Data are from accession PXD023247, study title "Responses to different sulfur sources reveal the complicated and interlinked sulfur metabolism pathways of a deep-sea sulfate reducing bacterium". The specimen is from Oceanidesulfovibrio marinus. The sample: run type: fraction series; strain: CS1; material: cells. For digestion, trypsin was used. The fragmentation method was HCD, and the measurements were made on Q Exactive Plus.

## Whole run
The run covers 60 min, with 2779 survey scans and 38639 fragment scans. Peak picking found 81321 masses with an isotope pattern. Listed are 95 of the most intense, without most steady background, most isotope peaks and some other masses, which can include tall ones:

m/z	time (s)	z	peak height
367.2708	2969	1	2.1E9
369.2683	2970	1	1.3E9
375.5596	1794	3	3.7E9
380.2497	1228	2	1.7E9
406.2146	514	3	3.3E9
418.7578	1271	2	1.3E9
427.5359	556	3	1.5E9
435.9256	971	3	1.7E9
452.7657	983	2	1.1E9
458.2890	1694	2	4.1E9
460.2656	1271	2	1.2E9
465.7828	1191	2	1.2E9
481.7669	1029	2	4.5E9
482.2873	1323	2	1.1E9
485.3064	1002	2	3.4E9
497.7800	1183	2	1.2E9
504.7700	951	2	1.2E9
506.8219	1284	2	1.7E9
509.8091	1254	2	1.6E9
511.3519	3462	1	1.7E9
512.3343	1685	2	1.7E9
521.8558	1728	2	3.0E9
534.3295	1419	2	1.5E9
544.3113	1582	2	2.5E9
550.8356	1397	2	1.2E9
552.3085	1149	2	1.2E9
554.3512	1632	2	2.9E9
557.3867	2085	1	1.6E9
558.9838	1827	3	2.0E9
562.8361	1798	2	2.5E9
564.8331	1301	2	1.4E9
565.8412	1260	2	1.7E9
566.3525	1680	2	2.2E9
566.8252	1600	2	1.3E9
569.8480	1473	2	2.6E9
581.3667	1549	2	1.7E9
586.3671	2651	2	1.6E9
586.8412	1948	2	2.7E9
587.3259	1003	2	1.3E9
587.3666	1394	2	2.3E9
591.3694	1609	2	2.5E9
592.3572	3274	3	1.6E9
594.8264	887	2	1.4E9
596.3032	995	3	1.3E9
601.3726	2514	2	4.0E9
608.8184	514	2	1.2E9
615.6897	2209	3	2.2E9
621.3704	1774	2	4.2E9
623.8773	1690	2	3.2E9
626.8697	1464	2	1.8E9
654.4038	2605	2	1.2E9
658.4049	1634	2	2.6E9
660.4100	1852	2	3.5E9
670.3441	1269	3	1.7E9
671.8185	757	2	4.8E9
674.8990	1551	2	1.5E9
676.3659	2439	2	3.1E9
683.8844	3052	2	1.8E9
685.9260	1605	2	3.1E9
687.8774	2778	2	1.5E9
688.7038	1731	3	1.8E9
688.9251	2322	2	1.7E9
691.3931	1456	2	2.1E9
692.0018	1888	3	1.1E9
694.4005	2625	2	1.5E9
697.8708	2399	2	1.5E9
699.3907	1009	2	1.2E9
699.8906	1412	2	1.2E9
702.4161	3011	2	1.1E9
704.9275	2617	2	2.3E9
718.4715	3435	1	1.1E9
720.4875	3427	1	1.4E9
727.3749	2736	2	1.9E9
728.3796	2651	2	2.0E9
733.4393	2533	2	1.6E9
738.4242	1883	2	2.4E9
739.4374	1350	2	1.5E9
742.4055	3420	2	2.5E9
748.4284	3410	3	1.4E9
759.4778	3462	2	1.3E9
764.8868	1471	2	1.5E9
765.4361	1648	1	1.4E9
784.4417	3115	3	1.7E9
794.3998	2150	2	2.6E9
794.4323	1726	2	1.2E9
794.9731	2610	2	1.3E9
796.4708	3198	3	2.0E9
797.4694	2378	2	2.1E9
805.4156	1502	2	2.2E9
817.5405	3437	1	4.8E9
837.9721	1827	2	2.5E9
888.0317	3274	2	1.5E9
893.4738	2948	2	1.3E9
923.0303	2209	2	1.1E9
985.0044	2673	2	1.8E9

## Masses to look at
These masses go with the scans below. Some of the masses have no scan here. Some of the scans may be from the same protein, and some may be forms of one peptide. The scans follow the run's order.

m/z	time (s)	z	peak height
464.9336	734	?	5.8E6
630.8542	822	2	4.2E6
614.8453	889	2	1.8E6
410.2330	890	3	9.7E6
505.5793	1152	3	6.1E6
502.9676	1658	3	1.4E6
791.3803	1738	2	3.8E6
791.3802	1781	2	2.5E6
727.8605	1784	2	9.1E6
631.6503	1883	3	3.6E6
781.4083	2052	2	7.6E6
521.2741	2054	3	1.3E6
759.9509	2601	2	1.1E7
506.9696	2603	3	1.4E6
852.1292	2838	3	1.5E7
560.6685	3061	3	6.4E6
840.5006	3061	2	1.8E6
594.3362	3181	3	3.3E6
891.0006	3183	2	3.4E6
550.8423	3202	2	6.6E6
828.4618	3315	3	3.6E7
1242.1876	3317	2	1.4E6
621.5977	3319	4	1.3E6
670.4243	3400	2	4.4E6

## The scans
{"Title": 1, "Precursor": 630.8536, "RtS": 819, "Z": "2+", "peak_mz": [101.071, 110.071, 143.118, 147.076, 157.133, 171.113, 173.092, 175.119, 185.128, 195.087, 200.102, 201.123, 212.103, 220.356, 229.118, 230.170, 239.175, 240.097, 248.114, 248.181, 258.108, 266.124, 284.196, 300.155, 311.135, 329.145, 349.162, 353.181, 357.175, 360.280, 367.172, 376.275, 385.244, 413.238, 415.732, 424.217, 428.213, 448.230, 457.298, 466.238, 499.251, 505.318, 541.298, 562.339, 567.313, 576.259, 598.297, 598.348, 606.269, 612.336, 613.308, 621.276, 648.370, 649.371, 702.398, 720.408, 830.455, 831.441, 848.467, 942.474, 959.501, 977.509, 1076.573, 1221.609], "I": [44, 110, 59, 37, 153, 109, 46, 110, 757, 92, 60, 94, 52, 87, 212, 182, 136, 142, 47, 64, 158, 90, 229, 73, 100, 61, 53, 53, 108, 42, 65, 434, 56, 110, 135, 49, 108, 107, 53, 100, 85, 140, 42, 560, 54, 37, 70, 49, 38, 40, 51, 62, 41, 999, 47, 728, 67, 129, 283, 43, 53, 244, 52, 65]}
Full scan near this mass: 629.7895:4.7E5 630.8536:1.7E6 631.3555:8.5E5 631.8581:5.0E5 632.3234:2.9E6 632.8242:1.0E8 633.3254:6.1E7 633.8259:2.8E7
Fragment ions: 101.071 [Imm-Q], 143.118 [internal AV-CO], 157.133 [a2], 171.113 [internal AV], 185.128 [b2], 200.102 [internal QA], 201.123 [internal VE-CO], 229.118 [internal VE], 230.170 [whole tag], 240.097 [internal EQ-H2O], 258.108 [internal EQ], 284.196 [b3], 300.155 [internal AVE], 311.135 [internal EQA-H2O], 329.145 [internal EQA], 357.175 [internal VEQ], 376.275 [y1], 385.244 [a4], 413.238 [b4], 415.732 [y6-H2O^2+], 428.213 [internal AVEQ], 505.318 [y2], 541.298 [b5], 562.339 [y3], 612.336 [b6], 649.371 [y4], 702.398 [y5-H2O], 720.408 [y5], 830.455 [y6-H2O], 831.441 [y6-NH3], 848.467 [y6], 959.501 [y7-H2O], 977.509 [y7], 1076.573 [y8]
Possible identities:
1. IAVEQASGEK[TMT6plex] (confidence 99%)

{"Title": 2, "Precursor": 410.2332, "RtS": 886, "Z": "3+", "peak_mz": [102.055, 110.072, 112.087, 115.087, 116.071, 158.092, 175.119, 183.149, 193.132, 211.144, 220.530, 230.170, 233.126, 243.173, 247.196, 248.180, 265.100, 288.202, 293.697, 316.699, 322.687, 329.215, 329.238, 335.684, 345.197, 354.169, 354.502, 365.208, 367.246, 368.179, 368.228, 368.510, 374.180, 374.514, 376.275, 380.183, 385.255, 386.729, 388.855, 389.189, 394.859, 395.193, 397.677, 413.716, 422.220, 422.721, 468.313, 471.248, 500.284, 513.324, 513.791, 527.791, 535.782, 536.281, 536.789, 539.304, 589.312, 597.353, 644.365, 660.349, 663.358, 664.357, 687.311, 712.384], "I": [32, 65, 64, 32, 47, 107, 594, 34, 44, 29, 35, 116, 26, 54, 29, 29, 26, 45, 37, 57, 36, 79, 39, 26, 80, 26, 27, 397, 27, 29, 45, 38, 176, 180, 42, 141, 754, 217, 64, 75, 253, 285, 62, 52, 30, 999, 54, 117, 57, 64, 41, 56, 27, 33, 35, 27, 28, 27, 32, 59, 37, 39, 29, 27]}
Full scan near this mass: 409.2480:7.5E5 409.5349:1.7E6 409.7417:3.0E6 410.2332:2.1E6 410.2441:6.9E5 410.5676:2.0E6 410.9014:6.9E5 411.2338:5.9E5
Fragment ions: 102.055 [Imm-E], 112.087 [Imm-R-NH3], 158.092 [y1-NH3], 175.119 [y1], 183.149 [internal PL-CO], 193.132 [y3^2+], 211.144 [internal PL], 230.170 [whole tag], 243.173 [b2^2+], 288.202 [y2], 329.238 [b1], 365.208 [b4^2+], 367.246 [y3-H2O], 368.228 [y3-NH3], 385.255 [y3], 413.716 [b5-H2O^2+], 422.721 [b5^2+], 468.313 [b2-NH3], 471.248 [b6^2+], 500.284 [y4], 527.791 [b7^2+], 597.353 [b3-NH3], 712.384 [b4-NH3]
Possible identities:
1. [TMT6plex]-VREDDPLR (confidence 99%)

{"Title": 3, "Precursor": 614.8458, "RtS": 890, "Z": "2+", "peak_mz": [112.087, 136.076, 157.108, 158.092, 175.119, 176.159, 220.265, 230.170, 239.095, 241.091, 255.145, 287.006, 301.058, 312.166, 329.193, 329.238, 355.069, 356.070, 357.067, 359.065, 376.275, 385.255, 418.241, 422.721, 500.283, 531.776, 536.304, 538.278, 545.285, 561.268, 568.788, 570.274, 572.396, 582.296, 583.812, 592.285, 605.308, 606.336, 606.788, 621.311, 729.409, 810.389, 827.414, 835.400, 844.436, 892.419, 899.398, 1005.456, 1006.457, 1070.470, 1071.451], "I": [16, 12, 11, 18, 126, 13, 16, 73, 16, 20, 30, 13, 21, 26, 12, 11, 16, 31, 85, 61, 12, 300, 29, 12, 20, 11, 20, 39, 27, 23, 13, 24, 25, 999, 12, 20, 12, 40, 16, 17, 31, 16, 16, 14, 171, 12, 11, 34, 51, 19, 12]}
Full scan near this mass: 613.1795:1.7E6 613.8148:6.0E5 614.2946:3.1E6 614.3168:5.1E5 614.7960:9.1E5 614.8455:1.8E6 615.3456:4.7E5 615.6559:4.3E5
Same neutral mass as scan 2, at another charge and at about the same time. Recurring here: scan 2's b1, b5^2+, y1, y3 and y4.
Fragment ions: 112.087 [Imm-R-NH3], 157.108 [y1-H2O], 158.092 [y1-NH3], 175.119 [y1], 230.170 [whole tag], 329.238 [b1], 385.255 [y3], 422.721 [b5^2+], 500.283 [y4], 606.336 [prec-NH3^2+], 729.409 [b4], 827.414 [b5-NH3], 844.436 [b5]
Possible identities:
1. [TMT6plex]-VREDDPLR (confidence 90%)

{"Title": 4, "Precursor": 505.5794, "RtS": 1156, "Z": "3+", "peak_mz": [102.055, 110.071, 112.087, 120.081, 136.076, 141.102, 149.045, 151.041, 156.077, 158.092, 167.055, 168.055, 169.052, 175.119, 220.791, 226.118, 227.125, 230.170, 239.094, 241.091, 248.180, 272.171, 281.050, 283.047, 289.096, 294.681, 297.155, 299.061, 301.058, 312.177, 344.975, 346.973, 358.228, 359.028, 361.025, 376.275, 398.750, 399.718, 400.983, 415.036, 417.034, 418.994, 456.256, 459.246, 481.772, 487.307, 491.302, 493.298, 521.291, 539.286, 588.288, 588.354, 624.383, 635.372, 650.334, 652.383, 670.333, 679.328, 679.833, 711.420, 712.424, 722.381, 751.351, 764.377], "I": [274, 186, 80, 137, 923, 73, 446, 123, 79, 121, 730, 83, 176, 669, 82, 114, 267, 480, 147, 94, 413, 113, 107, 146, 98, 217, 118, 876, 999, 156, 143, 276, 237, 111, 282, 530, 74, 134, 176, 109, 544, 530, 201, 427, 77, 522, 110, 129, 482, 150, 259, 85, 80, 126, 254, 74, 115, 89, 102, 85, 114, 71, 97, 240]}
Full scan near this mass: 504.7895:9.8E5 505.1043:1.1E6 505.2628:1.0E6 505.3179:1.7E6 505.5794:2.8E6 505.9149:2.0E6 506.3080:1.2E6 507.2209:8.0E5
Fragment ions: 102.055 [Imm-E], 110.071 [Imm-H], 112.087 [Imm-R-NH3], 120.081 [Imm-F], 136.076 [Imm-Y], 158.092 [y1-NH3], 175.119 [y1], 230.170 [whole tag], 312.177 [y2], 358.228 [b2], 459.246 [y3], 493.298 [a3], 521.291 [b3], 588.288 [y4], 650.334 [b4], 751.351 [y5], 764.377 [b5]
Possible identities:
1. [TMT6plex]-AGYENYEFHR (confidence 99%)

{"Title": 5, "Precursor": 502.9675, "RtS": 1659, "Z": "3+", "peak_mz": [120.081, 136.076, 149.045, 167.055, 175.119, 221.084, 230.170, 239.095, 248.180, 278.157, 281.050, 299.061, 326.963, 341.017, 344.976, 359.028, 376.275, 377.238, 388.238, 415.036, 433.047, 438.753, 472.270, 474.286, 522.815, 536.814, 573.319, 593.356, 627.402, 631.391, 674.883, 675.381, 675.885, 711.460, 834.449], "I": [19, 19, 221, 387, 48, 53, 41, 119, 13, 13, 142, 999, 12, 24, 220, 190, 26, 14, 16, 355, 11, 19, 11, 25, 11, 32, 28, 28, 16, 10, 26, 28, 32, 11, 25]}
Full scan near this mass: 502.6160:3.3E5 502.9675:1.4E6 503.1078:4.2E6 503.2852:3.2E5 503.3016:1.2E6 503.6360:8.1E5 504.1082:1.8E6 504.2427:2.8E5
Fragment ions: 120.081 [Imm-F], 175.119 [y1], 230.170 [whole tag], 438.753 [b3^2+], 536.814 [b5^2+], 593.356 [b6^2+], 631.391 [y5]
Possible identities:
1. [TMT6plex]-C[Carbamidomethyl]K[TMT6plex]EPVIFR (confidence 90%)

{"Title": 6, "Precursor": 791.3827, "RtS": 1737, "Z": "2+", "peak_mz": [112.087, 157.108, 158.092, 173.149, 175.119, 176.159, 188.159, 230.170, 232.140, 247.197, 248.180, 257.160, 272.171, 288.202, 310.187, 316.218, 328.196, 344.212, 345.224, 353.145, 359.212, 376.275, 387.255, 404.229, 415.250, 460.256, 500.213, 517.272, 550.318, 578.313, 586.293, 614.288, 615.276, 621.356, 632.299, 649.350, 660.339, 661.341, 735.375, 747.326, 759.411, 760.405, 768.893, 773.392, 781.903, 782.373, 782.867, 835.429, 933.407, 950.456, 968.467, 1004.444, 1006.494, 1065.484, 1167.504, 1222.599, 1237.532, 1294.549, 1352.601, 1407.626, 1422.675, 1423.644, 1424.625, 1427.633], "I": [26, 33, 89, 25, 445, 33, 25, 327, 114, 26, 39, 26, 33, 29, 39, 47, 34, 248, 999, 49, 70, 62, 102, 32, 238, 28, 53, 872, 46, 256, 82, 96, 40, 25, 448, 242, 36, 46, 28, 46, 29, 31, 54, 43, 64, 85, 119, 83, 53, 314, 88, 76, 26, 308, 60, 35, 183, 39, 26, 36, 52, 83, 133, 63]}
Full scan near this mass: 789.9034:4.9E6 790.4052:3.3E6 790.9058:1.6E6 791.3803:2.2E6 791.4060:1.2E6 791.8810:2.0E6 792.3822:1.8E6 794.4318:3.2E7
Fragment ions: 112.087 [Imm-R-NH3], 157.108 [y1-H2O], 158.092 [y1-NH3], 175.119 [y1], 230.170 [whole tag], 288.202 [y2], 316.218 [a1], 328.196 [y3-NH3], 344.212 [b1], 345.224 [y3], 387.255 [a2], 415.250 [b2], 517.272 [y5], 550.318 [a3], 578.313 [b3], 614.288 [y6-H2O], 615.276 [y6-NH3], 621.356 [a4], 632.299 [y6], 649.350 [b4], 747.326 [y7], 782.373 [prec-H2O^2+], 782.867 [prec-NH3^2+], 835.429 [b5], 933.407 [y8], 950.456 [b6], 1004.444 [y9], 1065.484 [b7], 1167.504 [y10], 1237.532 [b9], 1294.549 [b10], 1407.626 [b11]
Possible identities:
1. [TMT6plex]-NAYAWDN[Deamidated]GDGLR (confidence 99%)

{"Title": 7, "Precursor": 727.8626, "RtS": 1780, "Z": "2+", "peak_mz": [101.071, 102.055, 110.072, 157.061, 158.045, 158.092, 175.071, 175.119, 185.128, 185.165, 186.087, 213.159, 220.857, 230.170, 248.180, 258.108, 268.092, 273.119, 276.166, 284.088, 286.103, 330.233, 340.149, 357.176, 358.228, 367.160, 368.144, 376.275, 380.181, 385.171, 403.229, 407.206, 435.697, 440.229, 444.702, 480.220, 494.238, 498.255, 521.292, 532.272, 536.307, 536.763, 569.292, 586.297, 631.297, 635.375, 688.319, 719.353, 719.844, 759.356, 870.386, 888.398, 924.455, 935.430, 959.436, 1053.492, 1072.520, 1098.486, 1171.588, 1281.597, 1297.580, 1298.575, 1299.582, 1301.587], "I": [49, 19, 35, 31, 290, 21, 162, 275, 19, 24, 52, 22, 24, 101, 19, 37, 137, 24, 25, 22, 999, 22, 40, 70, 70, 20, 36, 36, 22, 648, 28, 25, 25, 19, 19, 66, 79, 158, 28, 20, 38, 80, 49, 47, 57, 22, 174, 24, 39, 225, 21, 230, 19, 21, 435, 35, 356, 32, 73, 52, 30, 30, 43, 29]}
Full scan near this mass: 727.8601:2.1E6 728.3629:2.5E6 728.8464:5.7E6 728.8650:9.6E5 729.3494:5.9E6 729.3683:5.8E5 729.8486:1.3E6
Fragment ions: 101.071 [Imm-Q], 102.055 [Imm-E], 158.092 [y1-NH3], 175.119 [y1], 230.170 [whole tag], 273.119 [y2-NH3], 330.233 [a1], 358.228 [b1], 403.229 [y3], 521.292 [b2], 532.272 [y4]
Possible identities:
1. [TMT6plex]-QYWSEELDR (confidence 90%)

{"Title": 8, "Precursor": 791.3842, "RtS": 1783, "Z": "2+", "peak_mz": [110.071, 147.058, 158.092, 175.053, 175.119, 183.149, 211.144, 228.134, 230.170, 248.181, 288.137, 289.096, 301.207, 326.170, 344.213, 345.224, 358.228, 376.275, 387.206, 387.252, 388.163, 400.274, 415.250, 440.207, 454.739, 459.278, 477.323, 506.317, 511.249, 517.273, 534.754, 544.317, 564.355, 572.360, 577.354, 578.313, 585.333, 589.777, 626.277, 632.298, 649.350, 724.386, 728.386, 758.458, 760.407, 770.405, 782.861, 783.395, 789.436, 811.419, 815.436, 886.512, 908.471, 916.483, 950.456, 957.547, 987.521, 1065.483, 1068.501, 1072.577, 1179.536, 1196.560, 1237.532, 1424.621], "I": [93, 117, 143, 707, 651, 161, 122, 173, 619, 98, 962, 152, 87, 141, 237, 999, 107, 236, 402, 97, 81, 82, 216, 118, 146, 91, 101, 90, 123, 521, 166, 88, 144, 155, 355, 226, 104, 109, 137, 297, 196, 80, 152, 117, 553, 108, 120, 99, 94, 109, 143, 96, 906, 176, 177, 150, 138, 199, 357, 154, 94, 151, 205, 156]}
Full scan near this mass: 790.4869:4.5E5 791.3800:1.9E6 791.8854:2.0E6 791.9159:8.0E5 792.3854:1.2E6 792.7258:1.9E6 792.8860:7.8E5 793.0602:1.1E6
The same precursor as scan 6. The peaks in common include scan 6's b4, b6, b7, b9, y1, y3, y5 and y6.
Fragment ions: 158.092 [y1-NH3], 175.119 [y1], 230.170 [whole tag], 344.213 [b1], 345.224 [y3], 387.252 [a2], 415.250 [b2], 517.273 [y5], 578.313 [b3], 632.298 [y6], 649.350 [b4], 782.861 [prec-NH3^2+], 950.456 [b6], 1065.483 [b7], 1237.532 [b9]
Possible identities:
1. [TMT6plex]-NAYAWDN[Deamidated]GDGLR (confidence 90%)

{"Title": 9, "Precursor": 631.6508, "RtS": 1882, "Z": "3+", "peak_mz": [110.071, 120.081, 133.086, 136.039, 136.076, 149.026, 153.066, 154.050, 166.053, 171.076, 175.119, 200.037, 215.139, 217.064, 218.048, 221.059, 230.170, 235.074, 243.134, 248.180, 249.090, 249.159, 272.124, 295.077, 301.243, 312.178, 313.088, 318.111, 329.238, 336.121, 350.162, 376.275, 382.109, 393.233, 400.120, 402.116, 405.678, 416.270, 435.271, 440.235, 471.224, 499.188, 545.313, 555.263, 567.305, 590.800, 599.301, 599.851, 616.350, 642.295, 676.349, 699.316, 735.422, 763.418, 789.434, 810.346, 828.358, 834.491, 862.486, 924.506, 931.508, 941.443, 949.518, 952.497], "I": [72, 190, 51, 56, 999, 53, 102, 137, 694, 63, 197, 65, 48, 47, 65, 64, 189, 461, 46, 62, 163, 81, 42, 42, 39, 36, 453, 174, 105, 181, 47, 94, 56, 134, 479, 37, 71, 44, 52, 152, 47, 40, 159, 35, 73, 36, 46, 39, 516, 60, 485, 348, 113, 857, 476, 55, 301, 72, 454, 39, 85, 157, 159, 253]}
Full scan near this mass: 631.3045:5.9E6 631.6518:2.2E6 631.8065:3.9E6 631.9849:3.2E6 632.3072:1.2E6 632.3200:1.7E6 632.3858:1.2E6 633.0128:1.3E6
Fragment ions: 110.071 [Imm-H], 136.076 [Imm-Y], 175.119 [y1], 230.170 [whole tag], 312.178 [y2], 350.162 [y6^2+], 393.233 [b1], 405.678 [y7-H2O^2+], 440.235 [y3], 471.224 [y8^2+], 555.263 [y4], 642.295 [y5], 676.349 [b4], 699.316 [y6], 789.434 [b5], 810.346 [y7-H2O], 828.358 [y7], 924.506 [a6], 941.443 [y8], 952.497 [b6]
Possible identities:
1. [TMT6plex]-YPADLYLEGSDQHR (confidence 99%)

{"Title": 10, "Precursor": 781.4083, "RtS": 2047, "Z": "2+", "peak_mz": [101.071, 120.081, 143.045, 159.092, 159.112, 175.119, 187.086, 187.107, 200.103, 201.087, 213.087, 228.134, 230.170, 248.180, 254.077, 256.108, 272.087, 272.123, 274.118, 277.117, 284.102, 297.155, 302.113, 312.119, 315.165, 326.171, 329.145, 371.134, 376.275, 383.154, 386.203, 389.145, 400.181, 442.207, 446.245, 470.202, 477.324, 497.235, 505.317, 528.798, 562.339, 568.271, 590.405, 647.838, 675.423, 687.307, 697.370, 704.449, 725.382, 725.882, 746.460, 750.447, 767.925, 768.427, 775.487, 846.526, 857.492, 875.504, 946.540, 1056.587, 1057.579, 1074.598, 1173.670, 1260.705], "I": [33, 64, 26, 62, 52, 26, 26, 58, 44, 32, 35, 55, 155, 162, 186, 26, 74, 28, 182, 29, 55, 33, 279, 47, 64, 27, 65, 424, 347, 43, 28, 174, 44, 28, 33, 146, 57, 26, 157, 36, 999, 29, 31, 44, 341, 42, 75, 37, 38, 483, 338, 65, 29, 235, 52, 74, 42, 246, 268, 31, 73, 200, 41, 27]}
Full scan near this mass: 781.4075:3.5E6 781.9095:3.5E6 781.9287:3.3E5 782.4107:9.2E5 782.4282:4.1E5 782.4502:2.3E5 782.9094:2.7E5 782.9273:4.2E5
Fragment ions: 101.071 [Imm-Q], 159.092 [Imm-W], 159.112 [internal SV-CO], 187.107 [internal SV], 200.103 [internal QA], 201.087 [internal AE], 228.134 [internal VQ], 230.170 [whole tag], 272.123 [internal AEA], 274.118 [a2], 284.102 [b2-H2O], 297.155 [internal SVQ-H2O], 302.113 [b2], 315.165 [internal SVQ], 329.145 [internal QAE], 371.134 [b3-H2O], 376.275 [y1], 386.203 [internal SVQA], 389.145 [b3], 400.181 [internal QAEA], 470.202 [b4-H2O], 505.317 [y2], 528.798 [y8-H2O^2+], 562.339 [y3], 675.423 [y4], 687.307 [b6], 746.460 [y5], 857.492 [y6-H2O], 875.504 [y6], 946.540 [y7], 1056.587 [y8-H2O], 1057.579 [y8-NH3], 1074.598 [y8], 1173.670 [y9], 1260.705 [y10]
Possible identities:
1. DWSVQAEAIGEK[TMT6plex] (confidence 99%)

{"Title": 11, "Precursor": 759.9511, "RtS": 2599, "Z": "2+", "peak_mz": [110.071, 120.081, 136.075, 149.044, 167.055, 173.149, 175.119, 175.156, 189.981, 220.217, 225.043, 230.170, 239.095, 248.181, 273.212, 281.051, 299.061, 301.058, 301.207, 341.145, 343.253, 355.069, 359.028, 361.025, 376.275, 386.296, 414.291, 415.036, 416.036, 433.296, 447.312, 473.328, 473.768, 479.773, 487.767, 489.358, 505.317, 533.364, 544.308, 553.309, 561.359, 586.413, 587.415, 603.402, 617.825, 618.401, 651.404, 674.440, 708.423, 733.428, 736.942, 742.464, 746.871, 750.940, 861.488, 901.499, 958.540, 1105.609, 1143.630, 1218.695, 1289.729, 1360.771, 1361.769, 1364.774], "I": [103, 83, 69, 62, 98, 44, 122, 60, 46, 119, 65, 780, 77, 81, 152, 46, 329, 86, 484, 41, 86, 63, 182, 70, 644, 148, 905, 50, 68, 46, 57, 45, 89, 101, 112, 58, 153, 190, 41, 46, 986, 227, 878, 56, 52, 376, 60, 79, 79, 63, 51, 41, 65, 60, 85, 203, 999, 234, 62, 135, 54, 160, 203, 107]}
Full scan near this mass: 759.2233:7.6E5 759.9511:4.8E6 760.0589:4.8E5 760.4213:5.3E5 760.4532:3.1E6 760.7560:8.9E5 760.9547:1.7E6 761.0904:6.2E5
Fragment ions: 120.081 [Imm-F], 230.170 [whole tag], 273.212 [a1], 301.207 [b1], 341.145 [internal PGAD], 376.275 [y1], 386.296 [a2], 414.291 [b2], 479.773 [y7^2+], 505.317 [y2], 533.364 [a3], 553.309 [y8^2+], 561.359 [b3], 618.401 [y3], 733.428 [y4], 750.940 [prec-H2O^2+], 861.488 [y6], 901.499 [b7], 958.540 [y7], 1105.609 [y8], 1143.630 [b9], 1218.695 [y9]
Possible identities:
1. [TMT6plex]-ALFPGADIEK[TMT6plex] (confidence 99%)

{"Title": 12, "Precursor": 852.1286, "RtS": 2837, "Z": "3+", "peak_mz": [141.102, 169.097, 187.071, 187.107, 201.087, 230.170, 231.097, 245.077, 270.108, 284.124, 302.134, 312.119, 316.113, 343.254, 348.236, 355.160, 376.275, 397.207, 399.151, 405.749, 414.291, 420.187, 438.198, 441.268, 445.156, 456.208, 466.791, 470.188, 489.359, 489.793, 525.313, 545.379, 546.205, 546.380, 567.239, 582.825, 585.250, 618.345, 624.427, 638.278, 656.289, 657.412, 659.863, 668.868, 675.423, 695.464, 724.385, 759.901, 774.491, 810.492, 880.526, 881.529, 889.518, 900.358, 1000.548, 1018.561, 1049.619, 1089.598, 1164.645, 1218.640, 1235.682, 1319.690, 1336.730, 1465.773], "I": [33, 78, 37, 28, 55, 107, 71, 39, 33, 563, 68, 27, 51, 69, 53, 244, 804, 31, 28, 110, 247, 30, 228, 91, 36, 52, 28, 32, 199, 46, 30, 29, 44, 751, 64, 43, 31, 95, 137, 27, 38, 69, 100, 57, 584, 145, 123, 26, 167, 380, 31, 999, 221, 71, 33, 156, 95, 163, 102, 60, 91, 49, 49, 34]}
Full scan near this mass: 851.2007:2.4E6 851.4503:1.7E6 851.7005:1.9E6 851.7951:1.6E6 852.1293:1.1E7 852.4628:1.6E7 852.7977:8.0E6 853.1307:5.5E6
Fragment ions: 141.102 [internal AP-CO], 169.097 [internal AP], 187.071 [internal AD], 201.087 [internal EA], 230.170 [whole tag], 231.097 [internal TE], 245.077 [internal ED], 284.124 [internal DAP], 302.134 [internal ATE], 316.113 [internal AED], 343.254 [b1], 355.160 [internal ADAP], 376.275 [y1], 397.207 [internal PLAD], 414.291 [b2], 445.156 [internal EAED], 456.208 [internal PADAT], 489.359 [y2], 546.380 [y3], 585.250 [internal PADATE], 624.427 [b4], 657.412 [y4-H2O], 675.423 [y4], 695.464 [b5], 774.491 [y5], 810.492 [b6], 881.529 [b7], 889.518 [y6], 1000.548 [y7-H2O], 1018.561 [y7], 1049.619 [b9], 1089.598 [y8], 1164.645 [b10], 1218.640 [y9], 1235.682 [b11], 1319.690 [y10], 1336.730 [b12], 1465.773 [b13]
Possible identities:
1. [TMT6plex]-LAPLADAPADATEAEDVEGLK[TMT6plex] (confidence 99%)

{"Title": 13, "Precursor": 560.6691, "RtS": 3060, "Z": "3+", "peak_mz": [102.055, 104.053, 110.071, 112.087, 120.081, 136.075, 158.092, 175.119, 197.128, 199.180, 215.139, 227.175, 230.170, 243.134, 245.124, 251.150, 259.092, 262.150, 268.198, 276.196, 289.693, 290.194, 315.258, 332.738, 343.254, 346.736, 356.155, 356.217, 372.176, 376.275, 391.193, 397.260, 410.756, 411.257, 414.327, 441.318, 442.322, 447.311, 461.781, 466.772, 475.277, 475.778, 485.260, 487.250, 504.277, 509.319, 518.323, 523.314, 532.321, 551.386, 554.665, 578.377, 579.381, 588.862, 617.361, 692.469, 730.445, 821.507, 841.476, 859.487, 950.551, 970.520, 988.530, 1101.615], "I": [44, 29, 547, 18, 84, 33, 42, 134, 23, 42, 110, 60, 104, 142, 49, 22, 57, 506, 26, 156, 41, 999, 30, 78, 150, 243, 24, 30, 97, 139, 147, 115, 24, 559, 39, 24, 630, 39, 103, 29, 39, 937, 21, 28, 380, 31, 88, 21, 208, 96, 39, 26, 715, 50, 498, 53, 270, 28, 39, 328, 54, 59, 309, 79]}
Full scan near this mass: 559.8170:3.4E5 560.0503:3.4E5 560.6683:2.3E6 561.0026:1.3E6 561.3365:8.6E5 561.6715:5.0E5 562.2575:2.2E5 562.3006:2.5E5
Fragment ions: 102.055 [Imm-E], 110.071 [Imm-H], 112.087 [Imm-R-NH3], 158.092 [y1-NH3], 175.119 [y1], 199.180 [internal IL-CO], 215.139 [internal LE-CO], 227.175 [internal IL], 230.170 [whole tag], 243.134 [internal LE], 245.124 [y2-NH3], 251.150 [internal HL], 259.092 [internal EE], 262.150 [y2], 290.194 [b3^2+], 315.258 [a1], 343.254 [b1], 346.736 [b4^2+], 356.217 [internal EIL], 372.176 [internal LEE], 391.193 [y3], 411.257 [b5^2+], 414.327 [a2], 442.322 [b2], 466.772 [b6-H2O^2+], 475.778 [b6^2+], 485.260 [internal LEEI], 487.250 [y4-NH3], 504.277 [y4], 523.314 [b7-H2O^2+], 532.321 [b7^2+], 551.386 [a3], 554.665 [prec-H2O^3+], 579.381 [b3], 588.862 [b8^2+], 617.361 [y5], 692.469 [b4], 730.445 [y6], 821.507 [b5], 841.476 [y7-H2O], 859.487 [y7], 950.551 [b6], 970.520 [y8-H2O], 988.530 [y8], 1101.615 [y9]
Possible identities:
1. [TMT6plex]-LVHLEEILLESR (confidence 99%)

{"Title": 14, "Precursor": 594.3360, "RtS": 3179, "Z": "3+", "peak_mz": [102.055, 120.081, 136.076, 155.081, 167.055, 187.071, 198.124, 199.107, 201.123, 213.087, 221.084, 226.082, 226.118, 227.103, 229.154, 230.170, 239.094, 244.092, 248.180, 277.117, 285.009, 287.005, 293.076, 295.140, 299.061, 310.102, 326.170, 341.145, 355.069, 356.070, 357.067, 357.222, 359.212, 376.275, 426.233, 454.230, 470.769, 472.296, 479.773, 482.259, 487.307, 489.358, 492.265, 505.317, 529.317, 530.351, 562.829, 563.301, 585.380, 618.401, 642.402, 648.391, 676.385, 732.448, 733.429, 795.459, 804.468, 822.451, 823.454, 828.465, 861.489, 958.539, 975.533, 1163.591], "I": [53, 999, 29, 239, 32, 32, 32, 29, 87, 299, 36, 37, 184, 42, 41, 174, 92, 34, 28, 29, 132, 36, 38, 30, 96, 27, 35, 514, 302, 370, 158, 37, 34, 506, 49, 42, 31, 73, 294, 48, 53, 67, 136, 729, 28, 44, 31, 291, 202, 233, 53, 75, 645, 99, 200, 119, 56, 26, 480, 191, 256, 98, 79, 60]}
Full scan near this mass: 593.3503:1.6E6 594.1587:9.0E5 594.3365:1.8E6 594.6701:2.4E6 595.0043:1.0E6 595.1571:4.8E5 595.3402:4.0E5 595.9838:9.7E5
Compared with scan 11, the neutral mass is about 262.10 Da heavier. The peaks in common include scan 11's y1, y2, y3, y4, y6, y7 and y7^2+. Moved by the same mass: scan 11's b1 to 563.301 (b3 here), b2 to 676.385 (b4 here), b3 to 823.454 (b5 here), b7 to 1163.591 (b9 here).
Fragment ions: 102.055 [Imm-E], 120.081 [Imm-F], 155.081 [internal PG], 187.071 [internal N[Deamidated]A], 226.118 [internal PGA], 230.170 [whole tag], 244.092 [internal GAD], 341.145 [internal PGAD], 376.275 [y1], 454.230 [internal PGADI], 470.769 [y7-H2O^2+], 479.773 [y7^2+], 487.307 [y2-H2O], 492.265 [b2], 505.317 [y2], 563.301 [b3], 618.401 [y3], 648.391 [a4], 676.385 [b4], 733.429 [y4], 795.459 [a5], 804.468 [y5], 823.454 [b5], 861.489 [y6], 958.539 [y7], 1163.591 [b9]
Possible identities:
1. [TMT6plex]-FN[Deamidated]ALFPGADIEK[TMT6plex] (confidence 98%)

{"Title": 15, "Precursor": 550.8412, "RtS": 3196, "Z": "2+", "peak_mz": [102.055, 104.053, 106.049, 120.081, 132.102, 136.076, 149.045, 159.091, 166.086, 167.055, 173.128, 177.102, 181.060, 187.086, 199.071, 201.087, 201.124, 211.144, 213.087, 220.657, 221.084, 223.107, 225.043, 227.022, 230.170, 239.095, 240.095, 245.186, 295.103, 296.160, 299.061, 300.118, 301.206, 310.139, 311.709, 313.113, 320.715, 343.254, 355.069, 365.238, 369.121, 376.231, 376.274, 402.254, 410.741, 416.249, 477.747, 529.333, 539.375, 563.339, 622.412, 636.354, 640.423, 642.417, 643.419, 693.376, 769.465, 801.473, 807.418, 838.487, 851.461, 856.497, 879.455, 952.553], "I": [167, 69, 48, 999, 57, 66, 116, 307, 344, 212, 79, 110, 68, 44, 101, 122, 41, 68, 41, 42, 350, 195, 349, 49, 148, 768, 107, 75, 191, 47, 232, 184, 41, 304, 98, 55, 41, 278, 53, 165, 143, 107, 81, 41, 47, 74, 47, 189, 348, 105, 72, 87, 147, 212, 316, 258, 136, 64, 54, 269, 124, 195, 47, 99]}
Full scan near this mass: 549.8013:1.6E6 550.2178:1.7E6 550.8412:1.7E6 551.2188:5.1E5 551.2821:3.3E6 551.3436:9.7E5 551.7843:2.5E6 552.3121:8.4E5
Fragment ions: 102.055 [Imm-E], 132.102 [y1], 230.170 [whole tag], 245.186 [y2], 343.254 [b1], 539.375 [b3], 622.412 [b4-H2O], 640.423 [b4], 769.465 [b5], 838.487 [b6-H2O], 856.497 [b6]
Possible identities:
1. [TMT6plex]-IPVTESLL (confidence 90%)

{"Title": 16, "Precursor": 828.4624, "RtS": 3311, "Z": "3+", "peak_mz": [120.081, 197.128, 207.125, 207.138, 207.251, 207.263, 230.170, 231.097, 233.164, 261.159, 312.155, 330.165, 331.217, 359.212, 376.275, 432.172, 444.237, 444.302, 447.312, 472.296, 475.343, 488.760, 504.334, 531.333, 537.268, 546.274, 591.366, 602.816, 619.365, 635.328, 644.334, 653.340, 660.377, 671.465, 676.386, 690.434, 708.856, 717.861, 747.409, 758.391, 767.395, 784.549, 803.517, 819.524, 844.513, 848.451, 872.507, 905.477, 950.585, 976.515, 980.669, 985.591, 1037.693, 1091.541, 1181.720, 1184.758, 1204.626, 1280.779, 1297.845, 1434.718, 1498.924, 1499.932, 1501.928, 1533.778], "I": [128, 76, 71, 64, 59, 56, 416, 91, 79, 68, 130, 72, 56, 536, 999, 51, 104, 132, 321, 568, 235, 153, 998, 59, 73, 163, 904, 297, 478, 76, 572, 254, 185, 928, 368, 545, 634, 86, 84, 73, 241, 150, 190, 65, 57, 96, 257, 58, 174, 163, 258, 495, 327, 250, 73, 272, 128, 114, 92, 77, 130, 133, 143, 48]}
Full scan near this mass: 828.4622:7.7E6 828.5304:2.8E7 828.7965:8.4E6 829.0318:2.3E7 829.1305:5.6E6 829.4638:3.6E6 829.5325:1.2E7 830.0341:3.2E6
Fragment ions: 120.081 [Imm-F], 230.170 [whole tag], 312.155 [internal LES-H2O], 330.165 [internal LES], 376.275 [y1], 447.312 [y2], 504.334 [y3], 531.333 [b3], 591.366 [y4], 660.377 [b4], 690.434 [y5], 747.409 [b5], 803.517 [y6], 848.451 [b6], 905.477 [b7], 950.585 [y7], 976.515 [b8], 1091.541 [b9], 1204.626 [b10], 1434.718 [b12], 1533.778 [b13]
Possible identities:
1. [TMT6plex]-STLESTGADLTEVFIVSGAK[TMT6plex] (confidence 99%)

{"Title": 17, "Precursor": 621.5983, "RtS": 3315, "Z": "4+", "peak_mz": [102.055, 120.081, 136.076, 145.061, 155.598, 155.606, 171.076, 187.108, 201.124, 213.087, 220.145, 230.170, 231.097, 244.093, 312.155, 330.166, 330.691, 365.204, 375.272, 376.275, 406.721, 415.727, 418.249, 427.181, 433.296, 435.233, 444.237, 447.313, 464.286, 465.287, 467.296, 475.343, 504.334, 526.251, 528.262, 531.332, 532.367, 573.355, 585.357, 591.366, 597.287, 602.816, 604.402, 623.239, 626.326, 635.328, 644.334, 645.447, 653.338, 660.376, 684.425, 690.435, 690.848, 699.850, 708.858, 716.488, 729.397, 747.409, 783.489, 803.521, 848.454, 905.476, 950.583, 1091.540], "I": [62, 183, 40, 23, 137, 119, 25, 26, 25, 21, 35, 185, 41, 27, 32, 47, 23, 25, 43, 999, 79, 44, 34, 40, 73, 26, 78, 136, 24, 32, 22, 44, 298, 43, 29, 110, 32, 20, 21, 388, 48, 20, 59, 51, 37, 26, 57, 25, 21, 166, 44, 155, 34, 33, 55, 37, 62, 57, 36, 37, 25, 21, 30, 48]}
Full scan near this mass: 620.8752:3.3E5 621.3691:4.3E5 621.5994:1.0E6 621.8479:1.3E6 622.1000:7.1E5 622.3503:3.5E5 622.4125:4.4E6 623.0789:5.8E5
Same neutral mass as scan 16, in a different charge state and at about the same time. The peaks in common include scan 16's b9, y1, y2, y3, y4, y5, y6 and y7.
Fragment ions: 102.055 [Imm-E], 120.081 [Imm-F], 145.061 [internal SG], 187.108 [internal VS], 213.087 [internal TE-H2O], 230.170 [whole tag], 231.097 [internal TE], 244.093 [internal GAD], 312.155 [internal LES-H2O], 330.166 [internal LES], 376.275 [y1], 418.249 [b2], 447.313 [y2], 504.334 [y3], 531.332 [b3], 573.355 [y4-H2O], 591.366 [y4], 660.376 [b4], 690.435 [y5], 729.397 [b5-H2O], 747.409 [b5], 803.521 [y6], 848.454 [b6], 905.476 [b7], 950.583 [y7], 1091.540 [b9]
Possible identities:
1. [TMT6plex]-STLESTGADLTEVFIVSGAK[TMT6plex] (confidence 99%)

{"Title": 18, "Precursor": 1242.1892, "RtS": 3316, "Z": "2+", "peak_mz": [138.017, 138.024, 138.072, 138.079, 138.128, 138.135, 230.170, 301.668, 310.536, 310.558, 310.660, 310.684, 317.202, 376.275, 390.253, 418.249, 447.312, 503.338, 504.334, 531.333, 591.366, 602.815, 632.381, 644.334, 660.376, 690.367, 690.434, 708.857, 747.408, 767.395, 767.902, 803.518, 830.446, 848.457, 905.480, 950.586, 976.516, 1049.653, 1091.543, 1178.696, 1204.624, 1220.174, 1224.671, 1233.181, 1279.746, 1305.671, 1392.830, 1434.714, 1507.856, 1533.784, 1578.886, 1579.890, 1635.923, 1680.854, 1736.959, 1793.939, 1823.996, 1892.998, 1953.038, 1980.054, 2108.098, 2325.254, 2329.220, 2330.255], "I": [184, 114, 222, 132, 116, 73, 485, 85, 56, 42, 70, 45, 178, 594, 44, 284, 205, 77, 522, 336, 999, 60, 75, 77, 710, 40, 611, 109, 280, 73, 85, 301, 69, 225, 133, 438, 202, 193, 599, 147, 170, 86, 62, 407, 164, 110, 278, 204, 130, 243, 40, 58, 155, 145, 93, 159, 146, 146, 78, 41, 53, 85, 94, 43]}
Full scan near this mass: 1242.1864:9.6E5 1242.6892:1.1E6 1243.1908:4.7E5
The same neutral mass as scan 17, at another charge and at about the same time. Recurring here: that scan's b9, y1, y2, y3, y4, y5, y6 and y7.
Fragment ions: 230.170 [whole tag], 317.202 [b1], 376.275 [y1], 390.253 [a2], 418.249 [b2], 447.312 [y2], 503.338 [a3], 504.334 [y3], 531.333 [b3], 591.366 [y4], 632.381 [a4], 660.376 [b4], 690.434 [y5], 747.408 [b5], 803.518 [y6], 830.446 [b6-H2O], 848.457 [b6], 905.480 [b7], 950.586 [y7], 976.516 [b8], 1049.653 [y8], 1091.543 [b9], 1178.696 [y9], 1204.624 [b10], 1233.181 [prec-H2O^2+], 1279.746 [y10], 1305.671 [b11], 1392.830 [y11], 1434.714 [b12], 1507.856 [y12], 1533.784 [b13], 1578.886 [y13], 1579.890 [y13 13C], 1635.923 [y14], 1680.854 [b14], 1736.959 [y15], 1793.939 [b15], 1823.996 [y16], 1892.998 [b16], 1953.038 [y17], 2108.098 [b19]
Possible identities:
1. [TMT6plex]-STLESTGADLTEVFIVSGAK[TMT6plex] (confidence 99%)

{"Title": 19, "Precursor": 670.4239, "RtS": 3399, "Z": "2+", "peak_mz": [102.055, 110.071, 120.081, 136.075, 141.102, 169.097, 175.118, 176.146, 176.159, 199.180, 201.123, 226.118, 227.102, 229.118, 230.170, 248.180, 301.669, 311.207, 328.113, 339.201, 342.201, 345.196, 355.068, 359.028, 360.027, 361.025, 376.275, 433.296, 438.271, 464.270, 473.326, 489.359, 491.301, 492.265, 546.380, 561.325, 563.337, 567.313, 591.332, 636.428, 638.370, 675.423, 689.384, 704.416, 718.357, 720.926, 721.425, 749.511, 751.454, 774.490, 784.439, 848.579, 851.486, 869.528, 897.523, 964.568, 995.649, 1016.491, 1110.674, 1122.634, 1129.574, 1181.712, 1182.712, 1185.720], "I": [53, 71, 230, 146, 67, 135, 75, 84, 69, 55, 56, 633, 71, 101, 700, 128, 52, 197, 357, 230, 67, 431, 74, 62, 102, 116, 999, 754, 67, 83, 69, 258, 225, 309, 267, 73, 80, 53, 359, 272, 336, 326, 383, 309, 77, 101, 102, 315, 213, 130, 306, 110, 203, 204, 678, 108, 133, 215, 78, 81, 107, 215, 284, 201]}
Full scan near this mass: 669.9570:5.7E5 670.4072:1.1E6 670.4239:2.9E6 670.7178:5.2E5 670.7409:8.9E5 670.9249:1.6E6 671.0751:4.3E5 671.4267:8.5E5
Fragment ions: 120.081 [Imm-F], 230.170 [whole tag], 345.196 [b1], 376.275 [y1], 464.270 [a2], 489.359 [y2], 492.265 [b2], 563.337 [a3], 591.332 [b3], 636.428 [y3], 704.416 [b4], 749.511 [y4], 848.579 [y5], 851.486 [b5], 964.568 [b6], 995.649 [y6]
Possible identities:
1. [TMT6plex]-DFVLFLK[TMT6plex] (confidence 99%)

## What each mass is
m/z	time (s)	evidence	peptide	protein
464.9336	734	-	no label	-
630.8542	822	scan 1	IAVEQASGEK[TMT6plex]	ileS
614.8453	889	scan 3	[TMT6plex]-VREDDPLR	DNA-binding protein (A0A6P1ZNZ9)
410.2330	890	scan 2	[TMT6plex]-VREDDPLR	DNA-binding protein (A0A6P1ZNZ9)
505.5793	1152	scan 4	[TMT6plex]-AGYENYEFHR	ileS
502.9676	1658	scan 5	[TMT6plex]-C[Carbamidomethyl]K[TMT6plex]EPVIFR	ileS
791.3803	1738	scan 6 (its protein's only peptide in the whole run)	[TMT6plex]-NAYAWDN[Deamidated]GDGLR	Uncharacterized protein (A0ABX6NLU4) (rests on one peptide)
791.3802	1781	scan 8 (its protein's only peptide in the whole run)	[TMT6plex]-NAYAWDN[Deamidated]GDGLR	Uncharacterized protein (A0ABX6NLU4) (rests on one peptide)
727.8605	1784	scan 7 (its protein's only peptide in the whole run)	[TMT6plex]-QYWSEELDR	rsmA (rests on one peptide)
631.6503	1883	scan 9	[TMT6plex]-YPADLYLEGSDQHR	ileS
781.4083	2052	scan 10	DWSVQAEAIGEK[TMT6plex]	ileS
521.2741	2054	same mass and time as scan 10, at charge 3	DWSVQAEAIGEK[TMT6plex]	ileS
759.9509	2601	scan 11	[TMT6plex]-ALFPGADIEK[TMT6plex]	ileS
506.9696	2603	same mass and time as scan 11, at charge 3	[TMT6plex]-ALFPGADIEK[TMT6plex]	ileS
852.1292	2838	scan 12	[TMT6plex]-LAPLADAPADATEAEDVEGLK[TMT6plex]	ileS
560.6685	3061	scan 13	[TMT6plex]-LVHLEEILLESR	DNA-binding protein (A0A6P1ZNZ9)
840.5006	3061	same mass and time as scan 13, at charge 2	[TMT6plex]-LVHLEEILLESR	DNA-binding protein (A0A6P1ZNZ9)
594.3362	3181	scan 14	[TMT6plex]-FN[Deamidated]ALFPGADIEK[TMT6plex]	ileS
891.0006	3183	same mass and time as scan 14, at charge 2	[TMT6plex]-FN[Deamidated]ALFPGADIEK[TMT6plex]	ileS
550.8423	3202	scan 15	[TMT6plex]-IPVTESLL	Lipoprotein (A0ABX6NG32)
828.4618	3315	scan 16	[TMT6plex]-STLESTGADLTEVFIVSGAK[TMT6plex]	ileS
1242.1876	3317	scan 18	[TMT6plex]-STLESTGADLTEVFIVSGAK[TMT6plex]	ileS
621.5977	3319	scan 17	[TMT6plex]-STLESTGADLTEVFIVSGAK[TMT6plex]	ileS
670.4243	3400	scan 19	[TMT6plex]-DFVLFLK[TMT6plex]	Lipoprotein (A0ABX6NG32)

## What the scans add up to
- Scans 1, 4, 5, 9, 10, 11, 12, 14, 16, 17 and 18: 9 peptides of Isoleucine--tRNA ligase (ileS, A0A6P1ZMJ1). These scans cover residues 226-237, 292-303, 411-418, 567-580, 713-722 and 862-912 of its 949 residues.
- Scans 2, 3 and 13: 2 peptides of DNA-binding protein (DQK91_05105, A0A6P1ZNZ9). These scans cover residues 37-44 and 305-316 of its 475 residues.
- Scans 15 and 19: 2 peptides of Lipoprotein (E8L03_09605, A0ABX6NG32). These scans cover residues 187-193 and 265-272 of its 272 residues.